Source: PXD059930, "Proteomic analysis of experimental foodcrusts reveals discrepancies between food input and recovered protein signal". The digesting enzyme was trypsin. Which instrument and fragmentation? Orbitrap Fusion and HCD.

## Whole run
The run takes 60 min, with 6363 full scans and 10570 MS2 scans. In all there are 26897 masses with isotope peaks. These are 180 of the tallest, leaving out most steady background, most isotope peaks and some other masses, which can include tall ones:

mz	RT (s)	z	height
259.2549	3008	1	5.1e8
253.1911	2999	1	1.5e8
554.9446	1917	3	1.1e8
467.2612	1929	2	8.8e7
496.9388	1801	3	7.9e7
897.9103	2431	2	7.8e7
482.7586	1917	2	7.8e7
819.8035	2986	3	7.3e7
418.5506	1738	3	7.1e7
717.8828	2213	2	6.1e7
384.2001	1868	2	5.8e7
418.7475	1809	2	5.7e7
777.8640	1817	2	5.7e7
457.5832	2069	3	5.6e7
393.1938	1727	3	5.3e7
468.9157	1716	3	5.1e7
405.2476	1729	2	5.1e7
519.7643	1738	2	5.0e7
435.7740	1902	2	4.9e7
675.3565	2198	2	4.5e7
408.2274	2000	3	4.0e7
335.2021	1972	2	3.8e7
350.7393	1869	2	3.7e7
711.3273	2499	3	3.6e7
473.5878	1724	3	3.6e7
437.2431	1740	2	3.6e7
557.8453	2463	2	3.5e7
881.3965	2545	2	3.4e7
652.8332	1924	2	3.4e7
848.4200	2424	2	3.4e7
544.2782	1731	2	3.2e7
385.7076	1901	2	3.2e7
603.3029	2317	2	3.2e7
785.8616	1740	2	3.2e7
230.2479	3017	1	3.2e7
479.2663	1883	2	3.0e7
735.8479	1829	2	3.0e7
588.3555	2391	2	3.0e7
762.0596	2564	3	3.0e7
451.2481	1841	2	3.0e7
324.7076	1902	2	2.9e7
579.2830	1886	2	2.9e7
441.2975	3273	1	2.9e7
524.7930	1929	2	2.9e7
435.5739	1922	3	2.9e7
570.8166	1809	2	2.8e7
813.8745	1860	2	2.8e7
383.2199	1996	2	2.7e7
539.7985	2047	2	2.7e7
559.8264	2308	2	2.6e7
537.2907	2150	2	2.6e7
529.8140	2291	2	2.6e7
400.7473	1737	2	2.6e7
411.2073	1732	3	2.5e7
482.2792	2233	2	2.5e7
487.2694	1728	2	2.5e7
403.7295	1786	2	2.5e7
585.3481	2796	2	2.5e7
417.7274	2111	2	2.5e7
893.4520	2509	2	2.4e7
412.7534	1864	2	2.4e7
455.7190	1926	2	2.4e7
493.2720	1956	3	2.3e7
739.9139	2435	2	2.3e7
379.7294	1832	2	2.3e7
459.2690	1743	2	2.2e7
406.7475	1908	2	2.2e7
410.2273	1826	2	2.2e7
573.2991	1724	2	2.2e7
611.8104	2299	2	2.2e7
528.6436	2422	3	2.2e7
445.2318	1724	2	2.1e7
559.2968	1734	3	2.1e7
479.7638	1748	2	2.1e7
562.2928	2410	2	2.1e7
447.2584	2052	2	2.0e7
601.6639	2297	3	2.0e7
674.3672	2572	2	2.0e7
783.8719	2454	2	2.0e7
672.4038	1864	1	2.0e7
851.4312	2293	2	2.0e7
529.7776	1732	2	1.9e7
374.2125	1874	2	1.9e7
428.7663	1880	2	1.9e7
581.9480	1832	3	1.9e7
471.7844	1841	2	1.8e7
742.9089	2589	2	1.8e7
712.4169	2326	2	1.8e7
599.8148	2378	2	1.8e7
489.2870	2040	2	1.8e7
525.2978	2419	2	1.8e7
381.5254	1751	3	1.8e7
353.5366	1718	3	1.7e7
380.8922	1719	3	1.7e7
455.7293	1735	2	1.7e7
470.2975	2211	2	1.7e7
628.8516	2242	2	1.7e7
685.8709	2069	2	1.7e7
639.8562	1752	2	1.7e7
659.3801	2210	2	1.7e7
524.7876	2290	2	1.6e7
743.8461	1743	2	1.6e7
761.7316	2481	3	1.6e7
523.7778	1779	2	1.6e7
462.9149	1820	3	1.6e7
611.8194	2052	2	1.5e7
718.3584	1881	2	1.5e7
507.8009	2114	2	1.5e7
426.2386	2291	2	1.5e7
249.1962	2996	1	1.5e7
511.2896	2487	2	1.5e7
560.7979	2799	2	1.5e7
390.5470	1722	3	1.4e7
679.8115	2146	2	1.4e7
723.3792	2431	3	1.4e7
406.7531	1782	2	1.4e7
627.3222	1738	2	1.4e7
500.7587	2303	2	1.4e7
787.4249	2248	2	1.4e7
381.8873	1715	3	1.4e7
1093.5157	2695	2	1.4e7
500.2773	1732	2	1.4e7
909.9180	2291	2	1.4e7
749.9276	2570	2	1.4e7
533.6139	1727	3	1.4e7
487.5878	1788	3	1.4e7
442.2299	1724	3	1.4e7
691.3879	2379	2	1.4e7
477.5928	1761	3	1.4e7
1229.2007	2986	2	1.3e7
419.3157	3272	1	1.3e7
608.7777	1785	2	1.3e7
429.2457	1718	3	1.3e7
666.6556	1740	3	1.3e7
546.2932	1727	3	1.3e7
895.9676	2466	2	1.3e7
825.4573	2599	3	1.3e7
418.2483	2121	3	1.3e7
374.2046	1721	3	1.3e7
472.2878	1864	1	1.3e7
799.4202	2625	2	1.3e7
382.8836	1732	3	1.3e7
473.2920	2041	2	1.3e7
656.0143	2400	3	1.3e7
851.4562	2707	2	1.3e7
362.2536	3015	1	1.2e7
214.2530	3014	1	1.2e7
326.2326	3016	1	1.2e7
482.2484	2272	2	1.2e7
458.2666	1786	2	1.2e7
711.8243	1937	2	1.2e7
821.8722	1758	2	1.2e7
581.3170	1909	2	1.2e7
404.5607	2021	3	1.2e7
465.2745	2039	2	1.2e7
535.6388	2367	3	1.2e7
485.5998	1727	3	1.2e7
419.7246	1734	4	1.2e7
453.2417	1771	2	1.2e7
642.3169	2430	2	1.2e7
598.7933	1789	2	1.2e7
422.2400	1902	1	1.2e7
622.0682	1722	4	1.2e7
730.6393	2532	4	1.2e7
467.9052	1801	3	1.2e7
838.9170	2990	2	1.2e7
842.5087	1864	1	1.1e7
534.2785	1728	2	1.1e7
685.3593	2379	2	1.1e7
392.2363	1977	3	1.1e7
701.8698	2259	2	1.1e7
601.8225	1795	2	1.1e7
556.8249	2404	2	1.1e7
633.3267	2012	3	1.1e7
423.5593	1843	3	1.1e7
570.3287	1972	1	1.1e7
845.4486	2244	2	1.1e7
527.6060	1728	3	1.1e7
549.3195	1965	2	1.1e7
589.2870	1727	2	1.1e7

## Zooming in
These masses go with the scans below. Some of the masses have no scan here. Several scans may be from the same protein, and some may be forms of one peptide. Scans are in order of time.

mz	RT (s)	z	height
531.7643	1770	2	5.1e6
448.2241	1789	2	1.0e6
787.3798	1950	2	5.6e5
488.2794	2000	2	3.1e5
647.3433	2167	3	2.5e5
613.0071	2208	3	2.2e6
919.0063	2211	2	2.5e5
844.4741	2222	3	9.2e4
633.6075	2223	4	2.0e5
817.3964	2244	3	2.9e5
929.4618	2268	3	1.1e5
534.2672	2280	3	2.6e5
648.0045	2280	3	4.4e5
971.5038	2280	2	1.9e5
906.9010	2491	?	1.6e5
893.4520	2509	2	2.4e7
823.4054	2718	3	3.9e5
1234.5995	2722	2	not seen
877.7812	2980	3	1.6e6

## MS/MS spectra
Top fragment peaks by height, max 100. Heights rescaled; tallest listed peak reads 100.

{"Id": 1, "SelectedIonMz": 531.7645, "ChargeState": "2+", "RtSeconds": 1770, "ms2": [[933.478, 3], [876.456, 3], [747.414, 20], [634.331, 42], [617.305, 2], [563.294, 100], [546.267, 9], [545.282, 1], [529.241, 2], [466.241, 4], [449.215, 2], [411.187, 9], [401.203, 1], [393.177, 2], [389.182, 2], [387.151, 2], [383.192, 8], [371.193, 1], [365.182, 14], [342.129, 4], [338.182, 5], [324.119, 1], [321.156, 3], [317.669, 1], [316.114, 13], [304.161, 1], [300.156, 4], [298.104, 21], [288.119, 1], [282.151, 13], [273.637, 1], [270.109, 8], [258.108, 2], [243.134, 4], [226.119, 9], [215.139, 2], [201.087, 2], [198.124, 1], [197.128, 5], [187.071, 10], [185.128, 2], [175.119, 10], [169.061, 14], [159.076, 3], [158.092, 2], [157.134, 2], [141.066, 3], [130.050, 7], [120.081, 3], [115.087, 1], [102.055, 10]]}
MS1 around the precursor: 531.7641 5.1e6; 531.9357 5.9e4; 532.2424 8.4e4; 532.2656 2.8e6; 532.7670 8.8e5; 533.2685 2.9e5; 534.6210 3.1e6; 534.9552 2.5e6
Call: EGELAPQYR - firm, 99%
Protein: Formate dehydrogenase, mitochondrial (BVRB_4g096300, A0A0J8BAX7)
Identified fragments: y1 +R at 175.119, y2 +Y at 338.182, y3 +Q at 466.241, y4 +P at 563.294, y4^2 at 282.151, y5 +A at 634.331, y5^2 at 317.669, y6 +L at 747.414, y7 +E at 876.456, y8 +G at 933.478, b2 +EG at 187.071, b3 +E at 316.114, y1-17 at 158.092, y2-17 at 321.156, y3-17 at 449.215, y4-18 at 545.282, y4-17 at 546.267, y4-17^2 at 273.637, y5-17 at 617.305, b2-18 at 169.061, b3-18 at 298.104, b4-18 at 411.187, a1 at 102.055, a2 at 159.076, a3 at 288.119, LA-28 internal at 157.134, LA internal at 185.128, PQ-28 internal at 198.124, EL-28 internal at 215.139, PQ internal at 226.119, EL internal at 243.134, GEL internal at 300.156, GELA internal at 371.193, PQY internal at 389.182

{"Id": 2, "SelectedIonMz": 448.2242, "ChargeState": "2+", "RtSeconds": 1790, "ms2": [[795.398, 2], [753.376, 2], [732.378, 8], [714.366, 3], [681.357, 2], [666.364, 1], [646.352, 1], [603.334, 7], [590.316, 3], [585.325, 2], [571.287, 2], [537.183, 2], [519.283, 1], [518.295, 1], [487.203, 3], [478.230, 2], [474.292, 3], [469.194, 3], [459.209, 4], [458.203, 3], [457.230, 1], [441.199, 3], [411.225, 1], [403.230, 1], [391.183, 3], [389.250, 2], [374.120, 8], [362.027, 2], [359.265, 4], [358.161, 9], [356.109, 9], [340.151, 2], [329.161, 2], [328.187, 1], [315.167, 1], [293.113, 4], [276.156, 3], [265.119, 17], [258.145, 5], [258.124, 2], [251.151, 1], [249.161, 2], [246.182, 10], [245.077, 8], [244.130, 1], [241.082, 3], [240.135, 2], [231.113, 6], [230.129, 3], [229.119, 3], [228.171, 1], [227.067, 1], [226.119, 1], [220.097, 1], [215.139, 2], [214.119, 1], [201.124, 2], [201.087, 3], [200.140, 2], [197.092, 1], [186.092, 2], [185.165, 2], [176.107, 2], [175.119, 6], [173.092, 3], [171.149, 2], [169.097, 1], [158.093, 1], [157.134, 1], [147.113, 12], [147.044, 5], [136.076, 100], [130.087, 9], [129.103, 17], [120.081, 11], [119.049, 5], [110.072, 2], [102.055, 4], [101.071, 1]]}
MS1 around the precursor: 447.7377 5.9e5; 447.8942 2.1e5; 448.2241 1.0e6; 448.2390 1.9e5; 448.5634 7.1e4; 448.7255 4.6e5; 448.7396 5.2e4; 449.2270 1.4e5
Call: YEEDLVK - firm, 99%
Protein: Formate dehydrogenase, mitochondrial (BVRB_4g096300, A0A0J8BAX7)
Identified fragments: y1 +K at 147.113, y2 +V at 246.182, y3 +L at 359.265, y4 +D at 474.292, y5 +E at 603.334, y6 +E at 732.378, b2 +YE at 293.113, b4 +ED at 537.183, y1-18 at 129.103, y1-17 at 130.087, y2-18 at 228.171, y5-18 at 585.325, y6-18 at 714.366, a2 at 265.119, DL-28 internal at 201.124, ED-18 internal at 227.067, DL internal at 229.119, ED internal at 245.077, DLV internal at 328.187, EDL-18 internal at 340.151, EED-18 internal at 356.109, EDL internal at 358.161, EED internal at 374.120, EDLV internal at 457.230, EEDL internal at 487.203, immonium E at 102.055, immonium Y at 136.076

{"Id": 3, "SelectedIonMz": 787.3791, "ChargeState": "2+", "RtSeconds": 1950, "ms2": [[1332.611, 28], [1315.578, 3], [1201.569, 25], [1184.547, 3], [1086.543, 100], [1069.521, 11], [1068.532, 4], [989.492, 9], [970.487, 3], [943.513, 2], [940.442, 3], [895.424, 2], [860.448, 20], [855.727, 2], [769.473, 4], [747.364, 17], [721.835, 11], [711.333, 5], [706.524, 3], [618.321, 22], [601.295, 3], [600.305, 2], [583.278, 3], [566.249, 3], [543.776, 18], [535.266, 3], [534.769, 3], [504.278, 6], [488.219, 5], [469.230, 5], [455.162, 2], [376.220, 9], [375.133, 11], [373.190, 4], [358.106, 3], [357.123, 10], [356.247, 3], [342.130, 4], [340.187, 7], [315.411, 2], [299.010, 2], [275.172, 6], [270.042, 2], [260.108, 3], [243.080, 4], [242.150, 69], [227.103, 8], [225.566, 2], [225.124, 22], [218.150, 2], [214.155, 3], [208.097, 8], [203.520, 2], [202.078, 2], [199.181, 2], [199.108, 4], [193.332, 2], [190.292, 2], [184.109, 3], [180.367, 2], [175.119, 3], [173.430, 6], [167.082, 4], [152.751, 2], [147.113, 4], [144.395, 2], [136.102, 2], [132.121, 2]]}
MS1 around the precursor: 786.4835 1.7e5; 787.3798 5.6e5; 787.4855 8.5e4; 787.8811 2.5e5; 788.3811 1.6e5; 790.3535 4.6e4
Call: IQMDPELENQTGAK - firm, 99%
Protein: Formate dehydrogenase, mitochondrial (BVRB_4g096300, A0A0J8BAX7)
Identified fragments: y1 +K at 147.113, y2 +A at 218.150, y3 +G at 275.172, y4 +T at 376.220, y5 +Q at 504.278, y6 +N at 618.321, y7 +E at 747.364, y8 +L at 860.448, y9 +E at 989.492, y10 +P at 1086.543, y10^2 at 543.776, y11 +D at 1201.569, y11^2 at 601.295, y12 +M at 1332.611, b2 +IQ at 242.150, b3 +M at 373.190, b4 +D at 488.219, y6-18 at 600.305, y10-18 at 1068.532, y10-17 at 1069.521, y10-18^2 at 534.769, y10-17^2 at 535.266, y11-17 at 1184.547, y12-17 at 1315.578, y13-18^2 at 721.835, b2-17 at 225.124, a2 at 214.155, PE-28 internal at 199.108, PE internal at 227.103, QM internal at 260.108, PEL internal at 340.187, DPE internal at 342.130, QMD internal at 375.133, PELE internal at 469.230, PELENQ internal at 711.333

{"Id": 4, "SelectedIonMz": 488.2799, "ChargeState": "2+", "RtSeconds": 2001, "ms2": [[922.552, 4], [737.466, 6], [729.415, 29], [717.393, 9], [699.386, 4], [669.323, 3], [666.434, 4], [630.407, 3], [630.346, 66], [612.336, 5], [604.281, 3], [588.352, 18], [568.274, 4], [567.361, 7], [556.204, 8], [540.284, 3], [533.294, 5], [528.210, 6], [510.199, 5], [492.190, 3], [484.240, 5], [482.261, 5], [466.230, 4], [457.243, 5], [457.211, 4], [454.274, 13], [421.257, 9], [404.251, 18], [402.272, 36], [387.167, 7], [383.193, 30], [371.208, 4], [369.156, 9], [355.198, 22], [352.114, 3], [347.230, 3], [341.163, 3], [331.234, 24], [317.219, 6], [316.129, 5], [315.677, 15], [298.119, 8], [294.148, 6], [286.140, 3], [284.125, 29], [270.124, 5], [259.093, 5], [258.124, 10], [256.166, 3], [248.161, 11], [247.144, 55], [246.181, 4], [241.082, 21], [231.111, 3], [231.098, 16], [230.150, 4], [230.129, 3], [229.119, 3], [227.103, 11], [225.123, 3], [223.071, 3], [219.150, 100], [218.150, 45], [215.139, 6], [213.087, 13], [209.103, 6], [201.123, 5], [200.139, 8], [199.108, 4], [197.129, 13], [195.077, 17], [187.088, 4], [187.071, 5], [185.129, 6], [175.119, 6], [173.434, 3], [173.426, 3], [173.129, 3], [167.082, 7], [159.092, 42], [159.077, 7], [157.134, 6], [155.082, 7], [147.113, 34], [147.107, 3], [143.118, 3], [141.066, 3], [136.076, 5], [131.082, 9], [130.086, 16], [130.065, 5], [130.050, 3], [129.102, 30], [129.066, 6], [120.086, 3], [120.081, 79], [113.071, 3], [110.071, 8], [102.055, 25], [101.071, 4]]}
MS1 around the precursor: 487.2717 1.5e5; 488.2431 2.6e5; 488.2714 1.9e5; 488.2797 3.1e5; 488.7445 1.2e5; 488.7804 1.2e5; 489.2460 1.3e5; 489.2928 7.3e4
Call: FVVPEGVTK - firm, 98%
Protein: DNA-directed RNA polymerase RBP11-like dimerisation domain-containing protein (BVRB_3g065690, A0A0J8FG93)
Identified fragments: y1 +K at 147.113, y2 +T at 248.161, y3 +V at 347.230, y4 +G at 404.251, y5 +E at 533.294, y6 +P at 630.346, y6^2 at 315.677, y7 +V at 729.415, b2 +FV at 247.144, y1-18 at 129.102, y1-17 at 130.086, y2-18 at 230.150, y6-18 at 612.336, a2 at 219.150, PEG internal at 284.125, EGV internal at 286.140, VPEG internal at 383.193, PEGVT internal at 484.240, immonium E at 102.055, immonium F at 120.081

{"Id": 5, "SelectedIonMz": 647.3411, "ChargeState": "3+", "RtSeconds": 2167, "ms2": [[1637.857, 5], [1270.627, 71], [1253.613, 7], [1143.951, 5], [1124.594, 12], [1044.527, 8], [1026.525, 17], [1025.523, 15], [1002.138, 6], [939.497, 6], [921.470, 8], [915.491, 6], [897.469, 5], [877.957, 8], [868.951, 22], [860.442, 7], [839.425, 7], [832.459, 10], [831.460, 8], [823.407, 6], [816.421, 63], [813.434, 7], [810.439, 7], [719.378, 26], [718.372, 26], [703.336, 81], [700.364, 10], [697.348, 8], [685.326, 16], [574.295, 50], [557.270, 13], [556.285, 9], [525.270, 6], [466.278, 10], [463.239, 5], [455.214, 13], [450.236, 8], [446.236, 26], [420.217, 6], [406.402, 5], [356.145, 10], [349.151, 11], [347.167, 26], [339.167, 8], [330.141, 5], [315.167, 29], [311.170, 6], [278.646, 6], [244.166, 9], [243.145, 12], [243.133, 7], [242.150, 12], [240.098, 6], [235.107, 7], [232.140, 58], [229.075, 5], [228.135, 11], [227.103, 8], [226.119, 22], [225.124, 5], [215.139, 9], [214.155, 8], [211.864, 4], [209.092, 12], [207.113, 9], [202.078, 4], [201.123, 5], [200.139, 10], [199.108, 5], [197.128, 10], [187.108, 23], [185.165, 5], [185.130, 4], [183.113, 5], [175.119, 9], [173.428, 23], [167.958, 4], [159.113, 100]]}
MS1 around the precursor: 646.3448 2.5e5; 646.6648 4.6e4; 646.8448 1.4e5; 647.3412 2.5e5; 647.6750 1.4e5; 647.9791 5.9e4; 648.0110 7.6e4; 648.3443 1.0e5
Call: SVQLNKPEEVIEQVDGR - firm, 99%
Protein: La protein 1 (BVRB_2g031890, A0A0J8CWP6)
Identified fragments: y1 +R at 175.119, y2 +G at 232.140, y3 +D at 347.167, y4 +V at 446.236, y5 +Q at 574.295, y6 +E at 703.336, y7 +I at 816.421, y8 +V at 915.491, y9 +E at 1044.527, y11 +PE at 1270.627, y14^2 +LNK at 813.434, b2 +SV at 187.108, b3 +Q at 315.167, b9 at 1025.523, b10 +V at 1124.594, y3-17 at 330.141, y5-18 at 556.285, y5-17 at 557.270, y5-18^2 at 278.646, y6-18 at 685.326, y9-18 at 1026.525, y15-17^2 at 868.951, b5-17 at 525.270, a2 at 159.113, PE-28 internal at 199.108, VQ-28 internal at 200.139, PE-18 internal at 209.092, QL-28 internal at 214.155, IE-28 internal at 215.139, IE-18 internal at 225.124, PE internal at 227.103, VQ internal at 228.135, QL internal at 242.150, IE internal at 243.133, NK internal at 243.145, PEE internal at 356.145, PEEV internal at 455.214

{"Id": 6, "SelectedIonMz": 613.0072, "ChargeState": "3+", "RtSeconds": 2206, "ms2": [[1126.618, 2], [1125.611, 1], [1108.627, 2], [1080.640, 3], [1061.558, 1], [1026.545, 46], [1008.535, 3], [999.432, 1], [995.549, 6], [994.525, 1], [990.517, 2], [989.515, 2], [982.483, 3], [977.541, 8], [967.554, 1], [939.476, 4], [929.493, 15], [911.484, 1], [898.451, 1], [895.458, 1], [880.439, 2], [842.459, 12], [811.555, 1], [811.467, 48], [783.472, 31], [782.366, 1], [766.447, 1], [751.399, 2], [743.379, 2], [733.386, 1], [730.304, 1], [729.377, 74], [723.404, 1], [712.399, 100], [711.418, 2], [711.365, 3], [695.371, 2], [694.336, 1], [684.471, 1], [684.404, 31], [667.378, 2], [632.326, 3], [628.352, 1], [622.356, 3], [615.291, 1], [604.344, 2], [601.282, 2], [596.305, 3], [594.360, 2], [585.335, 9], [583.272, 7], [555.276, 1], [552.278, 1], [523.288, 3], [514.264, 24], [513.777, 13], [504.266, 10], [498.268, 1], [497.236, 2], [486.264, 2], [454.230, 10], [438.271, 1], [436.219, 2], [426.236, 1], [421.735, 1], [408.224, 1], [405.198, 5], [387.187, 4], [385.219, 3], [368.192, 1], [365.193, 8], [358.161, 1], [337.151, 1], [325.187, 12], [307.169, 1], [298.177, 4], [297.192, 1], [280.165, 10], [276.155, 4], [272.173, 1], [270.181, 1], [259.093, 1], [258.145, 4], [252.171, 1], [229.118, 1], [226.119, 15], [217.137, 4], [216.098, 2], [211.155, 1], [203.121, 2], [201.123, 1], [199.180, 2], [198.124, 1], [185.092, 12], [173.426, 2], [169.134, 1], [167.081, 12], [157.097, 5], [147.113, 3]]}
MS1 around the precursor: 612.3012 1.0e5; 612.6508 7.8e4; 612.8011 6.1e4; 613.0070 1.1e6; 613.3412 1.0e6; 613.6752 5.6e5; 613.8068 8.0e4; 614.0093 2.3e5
Call: RVEEVVVPSLPQVEEK - firm, 99%
Protein: Alanine and glutamic acid rich protein (Q949L6)
Identified fragments: y1 +K at 147.113, y2 +E at 276.155, y3 +E at 405.198, y4 +V at 504.266, y5 +Q at 632.326, y6 +P at 729.377, y6^2 at 365.193, y7 +L at 842.459, y7^2 at 421.735, y8 +S at 929.493, y9 +P at 1026.545, y9^2 at 513.777, y10 +V at 1125.611, b3 +RVE at 385.219, b4 +E at 514.264, b5^2 +V at 307.169, b6 +V at 712.399, b7 +V at 811.467, b9 +PS at 995.549, b10 +L at 1108.627, b12^2 +PQ at 667.378, y2-18 at 258.145, y3-18 at 387.187, y6-18 at 711.365, y8-18 at 911.484, y9-18 at 1008.535, b3-17 at 368.192, b4-17 at 497.236, b5-17 at 596.305, b6-17 at 695.371, b9-18 at 977.541, a4 at 486.264, a6 at 684.404, a7 at 783.472, a9 at 967.554, a10 at 1080.640, PS-28 internal at 157.097, PS-18 internal at 167.081, PS internal at 185.092, PQ-28 internal at 198.124, SL internal at 201.123, PQ internal at 226.119, VE internal at 229.118, EE internal at 259.093, PSL-18 internal at 280.165, PSL internal at 298.177, PQV internal at 325.187, VEE internal at 358.161, SLPQ internal at 426.236, LPQV internal at 438.271, PQVE internal at 454.230, PSLPQ internal at 523.288, PQVEE internal at 583.272, PSLPQV internal at 622.356, y10 isotope at 1126.618

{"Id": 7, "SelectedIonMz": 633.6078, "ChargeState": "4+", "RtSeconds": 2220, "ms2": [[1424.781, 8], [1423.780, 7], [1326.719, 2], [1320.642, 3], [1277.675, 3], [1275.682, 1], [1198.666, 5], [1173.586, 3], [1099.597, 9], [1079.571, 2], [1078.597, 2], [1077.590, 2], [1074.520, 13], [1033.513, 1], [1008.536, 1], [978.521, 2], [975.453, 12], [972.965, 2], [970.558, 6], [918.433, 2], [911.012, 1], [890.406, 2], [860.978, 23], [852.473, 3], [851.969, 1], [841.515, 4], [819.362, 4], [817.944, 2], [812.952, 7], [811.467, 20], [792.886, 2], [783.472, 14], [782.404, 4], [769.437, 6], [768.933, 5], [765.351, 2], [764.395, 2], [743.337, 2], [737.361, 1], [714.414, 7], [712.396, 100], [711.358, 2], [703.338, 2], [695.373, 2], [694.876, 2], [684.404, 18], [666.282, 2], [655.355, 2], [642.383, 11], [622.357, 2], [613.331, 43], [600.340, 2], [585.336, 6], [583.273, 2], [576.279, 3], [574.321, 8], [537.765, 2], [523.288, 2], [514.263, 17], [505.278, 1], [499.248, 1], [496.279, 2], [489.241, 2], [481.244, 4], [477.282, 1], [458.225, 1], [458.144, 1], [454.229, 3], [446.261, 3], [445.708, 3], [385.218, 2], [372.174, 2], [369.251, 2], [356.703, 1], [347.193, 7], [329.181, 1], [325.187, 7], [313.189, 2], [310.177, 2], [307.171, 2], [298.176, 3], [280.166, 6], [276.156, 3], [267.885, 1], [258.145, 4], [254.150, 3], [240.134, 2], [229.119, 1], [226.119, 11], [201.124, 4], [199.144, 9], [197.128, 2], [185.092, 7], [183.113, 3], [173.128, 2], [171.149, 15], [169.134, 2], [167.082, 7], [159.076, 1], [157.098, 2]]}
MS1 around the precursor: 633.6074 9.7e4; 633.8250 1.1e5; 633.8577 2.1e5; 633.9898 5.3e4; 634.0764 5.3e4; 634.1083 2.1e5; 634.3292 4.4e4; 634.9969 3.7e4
Against scan 6, this peptide measures about 694.40 Da heavier. Recurring here: scan 6's b3, b4, b5^2, b6, b7 and y2. Shifted by that mass: scan 6's y1 to 841.515 (y8 here), y3 to 1099.597 (y10 here), y4 to 1198.666 (y11 here), y5 to 1326.719 (y12 here), y6 to 1423.780 (y13 here).
Call: RVEEVVVPSLPQVEEKAPVVAEK - firm, 99%
Protein: Alanine and glutamic acid rich protein (Q949L6)
Identified fragments: y2 +EK at 276.156, y3 +A at 347.193, y4 +V at 446.261, y6 +PV at 642.383, y8 +KA at 841.515, y9 +E at 970.558, y10 +E at 1099.597, y11 +V at 1198.666, y12 +Q at 1326.719, y13 +P at 1423.780, y14^2 +L at 768.933, y16^2 +PS at 860.978, y16^3 at 574.321, b3 +RVE at 385.218, b4 +E at 514.263, b5 +V at 613.331, b5^2 at 307.171, b6 +V at 712.396, b6^2 at 356.703, b7 +V at 811.467, y2-18 at 258.145, y3-18 at 329.181, y12-17^2 at 655.355, y16-18^2 at 851.969, b6-17 at 695.373, b9-17 at 978.521, a5 at 585.336, a6 at 684.404, a7 at 783.472, PS-28 internal at 157.098, PS-18 internal at 167.082, VP-28 internal at 169.134, VV-28 internal at 171.149, SL-28 internal at 173.128, SL-18 internal at 183.113, PS internal at 185.092, VP internal at 197.128, VV internal at 199.144, SL internal at 201.124, PQ internal at 226.119, VE internal at 229.119, PSL-18 internal at 280.166, PSL internal at 298.176, PQV internal at 325.187, PQVE internal at 454.229, EEKA internal at 458.225, PVVAE internal at 496.279, PSLPQ internal at 523.288, PQVEE internal at 583.273, PSLPQV internal at 622.357, y14^2 isotope at 769.437, y13 isotope at 1424.781

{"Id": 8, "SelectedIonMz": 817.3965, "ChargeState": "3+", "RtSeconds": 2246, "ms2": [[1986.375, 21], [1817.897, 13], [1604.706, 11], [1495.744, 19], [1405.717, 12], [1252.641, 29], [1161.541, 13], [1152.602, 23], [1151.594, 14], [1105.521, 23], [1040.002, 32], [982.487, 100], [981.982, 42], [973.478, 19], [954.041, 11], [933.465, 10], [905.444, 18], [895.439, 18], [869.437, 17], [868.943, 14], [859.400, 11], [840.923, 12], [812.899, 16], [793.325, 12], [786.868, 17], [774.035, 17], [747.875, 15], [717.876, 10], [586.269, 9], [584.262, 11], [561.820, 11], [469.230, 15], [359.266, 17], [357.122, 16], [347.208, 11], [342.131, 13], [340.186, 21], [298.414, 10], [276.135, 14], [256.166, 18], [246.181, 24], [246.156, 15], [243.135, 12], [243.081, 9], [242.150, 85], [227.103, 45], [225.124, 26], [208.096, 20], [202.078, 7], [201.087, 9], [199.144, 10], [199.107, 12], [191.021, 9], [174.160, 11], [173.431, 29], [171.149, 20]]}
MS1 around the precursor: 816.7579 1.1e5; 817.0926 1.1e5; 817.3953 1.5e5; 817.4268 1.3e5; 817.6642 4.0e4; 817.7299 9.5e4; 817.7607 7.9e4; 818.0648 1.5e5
Relative to scan 3, this peptide measures about 876.42 Da heavier. Recurring here: scan 3's b2. Moved by the same mass, divided by the ion's charge: scan 3's y3 to 1151.594 (y10 here), y4 to 1252.641 (y11 here), y10^2 to 981.982 (y17^2 here).
Call: IQMDPELENQTGAKYEEDLVK - firm, 99%
Protein: Formate dehydrogenase, mitochondrial (BVRB_4g096300, A0A0J8BAX7)
Identified fragments: y2 +VK at 246.181, y3 +L at 359.266, y7 at 895.439, y10 +GAK at 1151.594, y11 +T at 1252.641, y13^2 +NQ at 747.875, y15^2 +LE at 868.943, y16^2 +E at 933.465, y17^2 +P at 981.982, b2 +IQ at 242.150, y17-17^2 at 973.478, b2-17 at 225.124, PEL internal at 340.186, DPE internal at 342.131, PELE internal at 469.230, y15^2 isotope at 869.437

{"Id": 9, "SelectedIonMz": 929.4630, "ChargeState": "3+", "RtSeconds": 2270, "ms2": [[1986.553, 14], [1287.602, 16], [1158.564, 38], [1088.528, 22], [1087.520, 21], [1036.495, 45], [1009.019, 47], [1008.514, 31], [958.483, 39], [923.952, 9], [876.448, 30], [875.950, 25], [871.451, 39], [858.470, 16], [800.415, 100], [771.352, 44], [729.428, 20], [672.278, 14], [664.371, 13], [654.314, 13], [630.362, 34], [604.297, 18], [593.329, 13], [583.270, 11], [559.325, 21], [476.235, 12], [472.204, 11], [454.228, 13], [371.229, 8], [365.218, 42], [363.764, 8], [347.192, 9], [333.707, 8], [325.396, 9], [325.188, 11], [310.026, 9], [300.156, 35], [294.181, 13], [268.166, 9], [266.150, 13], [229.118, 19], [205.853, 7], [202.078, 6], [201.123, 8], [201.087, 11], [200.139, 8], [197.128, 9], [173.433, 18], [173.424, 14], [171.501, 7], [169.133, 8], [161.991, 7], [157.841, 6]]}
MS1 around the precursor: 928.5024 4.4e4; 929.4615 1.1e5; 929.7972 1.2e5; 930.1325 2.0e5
Call: VEAVDEQPPAPPVAVEAESAPVQEEAK - firm, 99%
Protein: Alanine and glutamic acid rich protein (Q949L6)
Identified fragments: y3 +EAK at 347.192, y4 +E at 476.235, y5 +Q at 604.297, y7 +PV at 800.415, y8 +A at 871.451, y9 +S at 958.483, y10 +E at 1087.520, y11 +A at 1158.564, y12 +E at 1287.602, y17^2 at 875.950, y20^2 +PPA at 1008.514, b2 +VE at 229.118, b3 +A at 300.156, b7 at 771.352, b10 +PPA at 1036.495, y2-18 at 200.139, a2 at 201.123, PV-28 internal at 169.133, PV internal at 197.128, EA internal at 201.087, PPA internal at 266.150, PVA internal at 268.166, PPV internal at 294.181, PVQ internal at 325.188, APPV internal at 365.218, PVQE internal at 454.228, VDEQ internal at 472.204, PPAPPV internal at 559.325, PVQEE internal at 583.270, PPVAVE internal at 593.329, PVQEEA internal at 654.314, y17^2 isotope at 876.448, y20^2 isotope at 1009.019, y10 isotope at 1088.528

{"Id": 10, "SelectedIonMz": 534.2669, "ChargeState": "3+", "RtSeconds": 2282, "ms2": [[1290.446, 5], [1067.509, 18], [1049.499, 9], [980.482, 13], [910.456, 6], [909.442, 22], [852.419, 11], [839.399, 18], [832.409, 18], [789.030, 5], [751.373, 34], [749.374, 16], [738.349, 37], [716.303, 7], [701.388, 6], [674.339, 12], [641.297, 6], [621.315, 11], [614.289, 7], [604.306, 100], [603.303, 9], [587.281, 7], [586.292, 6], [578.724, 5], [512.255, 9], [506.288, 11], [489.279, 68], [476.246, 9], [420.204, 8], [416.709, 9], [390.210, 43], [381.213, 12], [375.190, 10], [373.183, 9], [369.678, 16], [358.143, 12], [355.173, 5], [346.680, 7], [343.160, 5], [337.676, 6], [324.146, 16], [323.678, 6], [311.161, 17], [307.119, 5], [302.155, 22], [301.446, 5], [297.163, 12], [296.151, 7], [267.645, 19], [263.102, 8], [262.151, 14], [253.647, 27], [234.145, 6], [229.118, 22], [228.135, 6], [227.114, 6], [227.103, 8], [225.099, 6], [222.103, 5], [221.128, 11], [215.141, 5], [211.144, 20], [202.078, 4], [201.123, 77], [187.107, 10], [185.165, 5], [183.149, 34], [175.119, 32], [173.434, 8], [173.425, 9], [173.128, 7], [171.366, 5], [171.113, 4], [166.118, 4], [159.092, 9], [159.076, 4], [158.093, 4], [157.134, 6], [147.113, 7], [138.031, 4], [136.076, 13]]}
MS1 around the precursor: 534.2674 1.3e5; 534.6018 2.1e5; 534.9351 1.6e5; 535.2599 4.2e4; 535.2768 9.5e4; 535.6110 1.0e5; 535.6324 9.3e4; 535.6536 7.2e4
Call: no confident match

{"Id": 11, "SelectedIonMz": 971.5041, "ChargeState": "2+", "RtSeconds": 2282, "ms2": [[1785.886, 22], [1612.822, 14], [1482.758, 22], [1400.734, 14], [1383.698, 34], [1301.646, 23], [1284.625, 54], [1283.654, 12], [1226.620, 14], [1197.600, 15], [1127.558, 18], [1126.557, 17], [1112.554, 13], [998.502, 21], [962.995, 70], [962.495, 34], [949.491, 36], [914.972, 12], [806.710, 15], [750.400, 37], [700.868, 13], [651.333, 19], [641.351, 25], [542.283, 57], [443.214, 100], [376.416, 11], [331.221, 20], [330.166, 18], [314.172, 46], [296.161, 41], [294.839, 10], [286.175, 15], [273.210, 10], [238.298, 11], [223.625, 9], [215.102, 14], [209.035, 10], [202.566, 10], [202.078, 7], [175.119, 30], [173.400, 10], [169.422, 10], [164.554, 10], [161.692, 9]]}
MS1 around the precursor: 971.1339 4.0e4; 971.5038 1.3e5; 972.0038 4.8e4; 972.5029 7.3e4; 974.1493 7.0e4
Call: (+42.01)-ATVEVVSAQNALQEERR - firm, 99%
Protein: Alanine and glutamic acid rich protein (Q949L6)
Identified fragments: y1 +R at 175.119, y2 +R at 331.221, y11 at 1301.646, y11^2 at 651.333, y12 +V at 1400.734, y12^2 at 700.868, y13^2 +V at 750.400, y16^2 +TVE at 914.972, b2 +(+42.01)-AT at 215.102, b3 +V at 314.172, b4 +E at 443.214, b5 +V at 542.283, b6 +V at 641.351, b11 at 1112.554, b14 +LQE at 1482.758, y8-17 at 998.502, y9-17 at 1126.557, y10-17 at 1197.600, y11-18 at 1283.654, y11-17 at 1284.625, y12-17 at 1383.698, b3-18 at 296.161, a3 at 286.175, precursor-18^2 at 962.495, precursor-17^2 at 962.995, TVE internal at 330.166, y9-17 isotope at 1127.558

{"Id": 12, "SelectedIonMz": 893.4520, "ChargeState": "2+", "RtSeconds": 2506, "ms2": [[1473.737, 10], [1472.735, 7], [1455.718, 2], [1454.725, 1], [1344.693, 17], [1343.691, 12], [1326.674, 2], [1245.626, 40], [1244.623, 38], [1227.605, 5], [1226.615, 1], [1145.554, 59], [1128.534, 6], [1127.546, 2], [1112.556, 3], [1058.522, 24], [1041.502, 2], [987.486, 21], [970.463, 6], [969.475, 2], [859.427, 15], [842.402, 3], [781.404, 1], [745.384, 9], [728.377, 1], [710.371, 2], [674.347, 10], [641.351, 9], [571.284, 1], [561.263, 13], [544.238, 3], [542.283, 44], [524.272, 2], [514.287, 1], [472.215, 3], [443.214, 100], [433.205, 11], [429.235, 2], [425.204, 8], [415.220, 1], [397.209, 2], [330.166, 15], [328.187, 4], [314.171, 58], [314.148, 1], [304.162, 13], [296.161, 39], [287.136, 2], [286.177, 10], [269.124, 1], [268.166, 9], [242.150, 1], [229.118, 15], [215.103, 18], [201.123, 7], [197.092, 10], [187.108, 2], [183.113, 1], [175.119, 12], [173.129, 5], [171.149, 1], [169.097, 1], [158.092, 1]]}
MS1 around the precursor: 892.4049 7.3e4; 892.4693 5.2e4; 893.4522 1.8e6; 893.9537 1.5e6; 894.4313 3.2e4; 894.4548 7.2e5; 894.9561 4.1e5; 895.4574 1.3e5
Relative to scan 11, the neutral mass is about 156.10 Da lighter. Recurring here: that scan's b2, b3, b4, b5, b6, b11 and y1. Shifted by that mass: scan 11's y11 to 1145.554 (y10 here), y12 to 1244.623 (y11 here).
Call: (+42.01)-ATVEVVSAQNALQEER - firm, 99%
Protein: Alanine and glutamic acid rich protein (Q949L6)
Identified fragments: y1 +R at 175.119, y2 +E at 304.162, y3 +E at 433.205, y4 +Q at 561.263, y5 +L at 674.347, y6 +A at 745.384, y7 +N at 859.427, y8 +Q at 987.486, y9 +A at 1058.522, y10 +S at 1145.554, y11 +V at 1244.623, y12 +V at 1343.691, y13 +E at 1472.735, b2 +(+42.01)-AT at 215.103, b3 +V at 314.171, b4 +E at 443.214, b5 +V at 542.283, b6 +V at 641.351, b7 +S at 728.377, b11 at 1112.556, y1-17 at 158.092, y2-17 at 287.136, y4-17 at 544.238, y7-17 at 842.402, y8-18 at 969.475, y8-17 at 970.463, y10-18 at 1127.546, y10-17 at 1128.534, y11-18 at 1226.615, y11-17 at 1227.605, y12-17 at 1326.674, y13-18 at 1454.725, y13-17 at 1455.718, b2-18 at 197.092, b3-18 at 296.161, b4-18 at 425.204, b5-18 at 524.272, b7-18 at 710.371, b8-18 at 781.404, a2 at 187.108, a3 at 286.177, a4 at 415.220, a5 at 514.287, TV-28 internal at 173.129, TV-18 internal at 183.113, TV internal at 201.123, VE internal at 229.118, LQ internal at 242.150, AQN internal at 314.148, VEV internal at 328.187, TVE internal at 330.166, TVEV internal at 429.235, y11 isotope at 1245.626, y12 isotope at 1344.693, y13 isotope at 1473.737

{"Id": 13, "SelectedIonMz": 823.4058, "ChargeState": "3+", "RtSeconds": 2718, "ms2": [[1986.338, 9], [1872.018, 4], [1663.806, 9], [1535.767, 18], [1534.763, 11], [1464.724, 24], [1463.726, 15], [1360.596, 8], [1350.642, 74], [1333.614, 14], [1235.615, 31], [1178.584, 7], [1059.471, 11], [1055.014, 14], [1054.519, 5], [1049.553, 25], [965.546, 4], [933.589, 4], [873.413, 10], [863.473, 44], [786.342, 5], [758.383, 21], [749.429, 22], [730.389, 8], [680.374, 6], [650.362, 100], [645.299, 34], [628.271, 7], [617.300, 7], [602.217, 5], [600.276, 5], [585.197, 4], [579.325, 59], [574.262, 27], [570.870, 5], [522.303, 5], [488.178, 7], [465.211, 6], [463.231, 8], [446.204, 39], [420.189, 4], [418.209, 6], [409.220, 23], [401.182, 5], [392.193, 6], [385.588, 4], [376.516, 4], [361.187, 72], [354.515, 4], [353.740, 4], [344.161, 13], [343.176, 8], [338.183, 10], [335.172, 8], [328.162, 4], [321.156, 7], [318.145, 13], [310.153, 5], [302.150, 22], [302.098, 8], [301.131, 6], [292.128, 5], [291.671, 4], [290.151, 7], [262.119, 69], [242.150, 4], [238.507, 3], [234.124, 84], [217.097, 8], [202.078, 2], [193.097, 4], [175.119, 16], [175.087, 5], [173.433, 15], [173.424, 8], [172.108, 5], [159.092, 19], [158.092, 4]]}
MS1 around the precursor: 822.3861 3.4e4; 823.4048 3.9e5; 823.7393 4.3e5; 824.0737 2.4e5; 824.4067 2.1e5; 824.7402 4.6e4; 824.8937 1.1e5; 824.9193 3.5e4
Call: NFVPGYQQAIN(+0.98)GEWNVAGIAYR - firm, 98%
Protein: Formate dehydrogenase, mitochondrial (BVRB_4g096300, A0A0J8BAX7)
Identified fragments: y1 +R at 175.119, y2 +Y at 338.183, y3 +A at 409.220, y4 +I at 522.303, y5 +G at 579.325, y6 +A at 650.362, y7 +V at 749.429, y8 +N at 863.473, y9 +W at 1049.553, y11 +GE at 1235.615, y12 +N(+0.98) at 1350.642, y13 +I at 1463.726, y14 +A at 1534.763, y19^2 at 1054.519, b2 +NF at 262.119, b3 +V at 361.187, y1-17 at 158.092, y2-17 at 321.156, y3-17 at 392.193, y12-17 at 1333.614, b3-18 at 343.176, b3-17 at 344.161, a2 at 234.124, AGI internal at 242.150, YQ internal at 292.128, WN internal at 301.131, N(+0.98)GE internal at 302.098, PGY internal at 318.145, QQA internal at 328.162, YQQ internal at 420.189, PGYQ internal at 446.204, N(+0.98)GEW internal at 488.178, PGYQQ internal at 574.262, PGYQQA internal at 645.299, immonium W at 159.092, y13 isotope at 1464.724, y14 isotope at 1535.767

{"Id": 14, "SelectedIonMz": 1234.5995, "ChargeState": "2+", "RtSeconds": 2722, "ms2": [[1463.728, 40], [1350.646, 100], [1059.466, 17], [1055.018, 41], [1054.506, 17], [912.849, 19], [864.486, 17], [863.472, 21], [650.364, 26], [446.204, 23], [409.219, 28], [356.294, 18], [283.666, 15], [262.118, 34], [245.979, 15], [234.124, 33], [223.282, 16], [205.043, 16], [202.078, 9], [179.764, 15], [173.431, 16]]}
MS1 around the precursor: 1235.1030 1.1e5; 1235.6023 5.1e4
The same neutral mass as scan 13, in a different charge state and at about the same time. The peaks in common include scan 13's b2, y3, y6, y8, y12, y13 and y19^2.
Call: NFVPGYQQAIN(+0.98)GEWNVAGIAYR - fair, 75%
Protein: Formate dehydrogenase, mitochondrial (BVRB_4g096300, A0A0J8BAX7), if the peptide is right
Identified fragments: y3 +AYR at 409.219, y6 +AGI at 650.364, y8 +NV at 863.472, y12 at 1350.646, y13 +I at 1463.728, y19^2 at 1054.506, b2 +NF at 262.118, a2 at 234.124, PGYQ internal at 446.204

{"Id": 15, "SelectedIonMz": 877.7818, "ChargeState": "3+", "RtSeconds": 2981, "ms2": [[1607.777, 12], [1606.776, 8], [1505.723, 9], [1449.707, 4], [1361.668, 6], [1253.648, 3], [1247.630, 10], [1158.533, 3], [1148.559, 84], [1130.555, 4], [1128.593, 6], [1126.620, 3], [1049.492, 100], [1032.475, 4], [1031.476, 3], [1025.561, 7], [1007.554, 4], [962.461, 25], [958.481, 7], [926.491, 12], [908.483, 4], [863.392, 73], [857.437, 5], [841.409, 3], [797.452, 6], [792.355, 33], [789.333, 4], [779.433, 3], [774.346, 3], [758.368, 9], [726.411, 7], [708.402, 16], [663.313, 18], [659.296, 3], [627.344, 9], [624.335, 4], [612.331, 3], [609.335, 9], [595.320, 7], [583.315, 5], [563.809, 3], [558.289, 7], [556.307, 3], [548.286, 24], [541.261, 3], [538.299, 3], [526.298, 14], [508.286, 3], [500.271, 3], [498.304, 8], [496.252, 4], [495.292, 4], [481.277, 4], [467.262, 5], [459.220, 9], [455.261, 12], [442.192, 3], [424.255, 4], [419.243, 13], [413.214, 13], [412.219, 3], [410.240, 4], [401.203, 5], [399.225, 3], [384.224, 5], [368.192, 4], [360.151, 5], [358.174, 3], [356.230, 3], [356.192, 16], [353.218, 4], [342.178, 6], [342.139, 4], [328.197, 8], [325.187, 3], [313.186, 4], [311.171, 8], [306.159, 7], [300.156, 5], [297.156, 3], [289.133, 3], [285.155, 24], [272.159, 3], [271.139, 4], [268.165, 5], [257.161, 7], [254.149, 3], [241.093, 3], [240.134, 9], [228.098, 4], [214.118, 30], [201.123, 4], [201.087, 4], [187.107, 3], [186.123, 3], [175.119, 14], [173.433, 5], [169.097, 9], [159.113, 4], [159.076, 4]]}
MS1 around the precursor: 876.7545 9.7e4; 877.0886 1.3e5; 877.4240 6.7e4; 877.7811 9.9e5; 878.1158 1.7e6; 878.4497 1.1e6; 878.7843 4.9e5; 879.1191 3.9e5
Call: AAAAAGLTVAEVTGSNVVSVAEDELMR - firm, 99%
Protein: Formate dehydrogenase, mitochondrial (BVRB_4g096300, A0A0J8BAX7)
Identified fragments: y1 +R at 175.119, y2 +M at 306.159, y3 +L at 419.243, y4 +E at 548.286, y5 +D at 663.313, y6 +E at 792.355, y7 +A at 863.392, y8 +V at 962.461, y9 +S at 1049.492, y10 +V at 1148.559, y11 +V at 1247.630, y12 +N at 1361.668, y14 +GS at 1505.723, y15 +T at 1606.776, b3 +AAA at 214.118, b4 +A at 285.155, b5 +A at 356.192, b6 +G at 413.214, b7 +L at 526.298, b8 +T at 627.344, b9 +V at 726.411, b10 +A at 797.452, b11 +E at 926.491, b12 +V at 1025.561, y2-17 at 289.133, y6-18 at 774.346, y9-18 at 1031.476, y9-17 at 1032.475, y10-18 at 1130.555, b7-18 at 508.286, b8-18 at 609.335, b9-18 at 708.402, b10-18 at 779.433, b11-18 at 908.483, b12-18 at 1007.554, a3 at 186.123, a4 at 257.161, a5 at 328.197, a7 at 498.304, TG internal at 159.076, VS-28 internal at 159.113, VS-18 internal at 169.097, VS internal at 187.107, AE internal at 201.087, TV internal at 201.123, GLT-18 internal at 254.149, AAAG internal at 271.139, GLT internal at 272.159, VAE internal at 300.156, NVV internal at 313.186, GSNV internal at 358.174, TGSN internal at 360.151, VAEV internal at 399.225, TVAE internal at 401.203, y15 isotope at 1607.777

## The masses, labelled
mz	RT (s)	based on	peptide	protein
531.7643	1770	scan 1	EGELAPQYR	Formate dehydrogenase, mitochondrial (A0A0J8BAX7)
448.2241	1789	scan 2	YEEDLVK	Formate dehydrogenase, mitochondrial (A0A0J8BAX7)
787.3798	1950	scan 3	IQMDPELENQTGAK	Formate dehydrogenase, mitochondrial (A0A0J8BAX7)
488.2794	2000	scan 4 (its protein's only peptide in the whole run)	FVVPEGVTK	DNA-directed RNA polymerase RBP11-like dimerisation domain-containing protein (A0A0J8FG93) (rests on one peptide)
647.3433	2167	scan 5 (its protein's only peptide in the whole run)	SVQLNKPEEVIEQVDGR	La protein 1 (A0A0J8CWP6) (rests on one peptide)
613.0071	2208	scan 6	RVEEVVVPSLPQVEEK	Alanine and glutamic acid rich protein (Q949L6)
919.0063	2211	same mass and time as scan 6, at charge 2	RVEEVVVPSLPQVEEK	Alanine and glutamic acid rich protein (Q949L6)
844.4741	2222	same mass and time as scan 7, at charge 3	RVEEVVVPSLPQVEEKAPVVAEK	Alanine and glutamic acid rich protein (Q949L6)
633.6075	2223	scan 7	RVEEVVVPSLPQVEEKAPVVAEK	Alanine and glutamic acid rich protein (Q949L6)
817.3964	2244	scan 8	IQMDPELENQTGAKYEEDLVK	Formate dehydrogenase, mitochondrial (A0A0J8BAX7)
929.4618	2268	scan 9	VEAVDEQPPAPPVAVEAESAPVQEEAK	Alanine and glutamic acid rich protein (Q949L6)
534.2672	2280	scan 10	no label	-
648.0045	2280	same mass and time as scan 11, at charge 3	(+42.01)-ATVEVVSAQNALQEERR	Alanine and glutamic acid rich protein (Q949L6)
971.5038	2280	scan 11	(+42.01)-ATVEVVSAQNALQEERR	Alanine and glutamic acid rich protein (Q949L6)
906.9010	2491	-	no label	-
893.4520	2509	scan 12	(+42.01)-ATVEVVSAQNALQEER	Alanine and glutamic acid rich protein (Q949L6)
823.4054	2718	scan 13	NFVPGYQQAIN(+0.98)GEWNVAGIAYR	Formate dehydrogenase, mitochondrial (A0A0J8BAX7)
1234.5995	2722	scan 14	NFVPGYQQAIN(+0.98)GEWNVAGIAYR (uncertain)	Formate dehydrogenase, mitochondrial (A0A0J8BAX7), if the peptide is right
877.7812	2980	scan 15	AAAAAGLTVAEVTGSNVVSVAEDELMR	Formate dehydrogenase, mitochondrial (A0A0J8BAX7)

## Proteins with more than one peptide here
- Scans 1, 2, 3, 8, 13 and 15: 6 peptides of Formate dehydrogenase, mitochondrial (BVRB_4g096300, A0A0J8BAX7). These scans cover residues 141-167, 174-195, 233-253 and 380-388 of its 388 residues. Scan 14 may belong here too.
- Scans 6, 7, 9, 11 and 12: 5 peptides of Alanine and glutamic acid rich protein (Q949L6). These scans cover residues 2-40 and 45-71 of its 274 residues.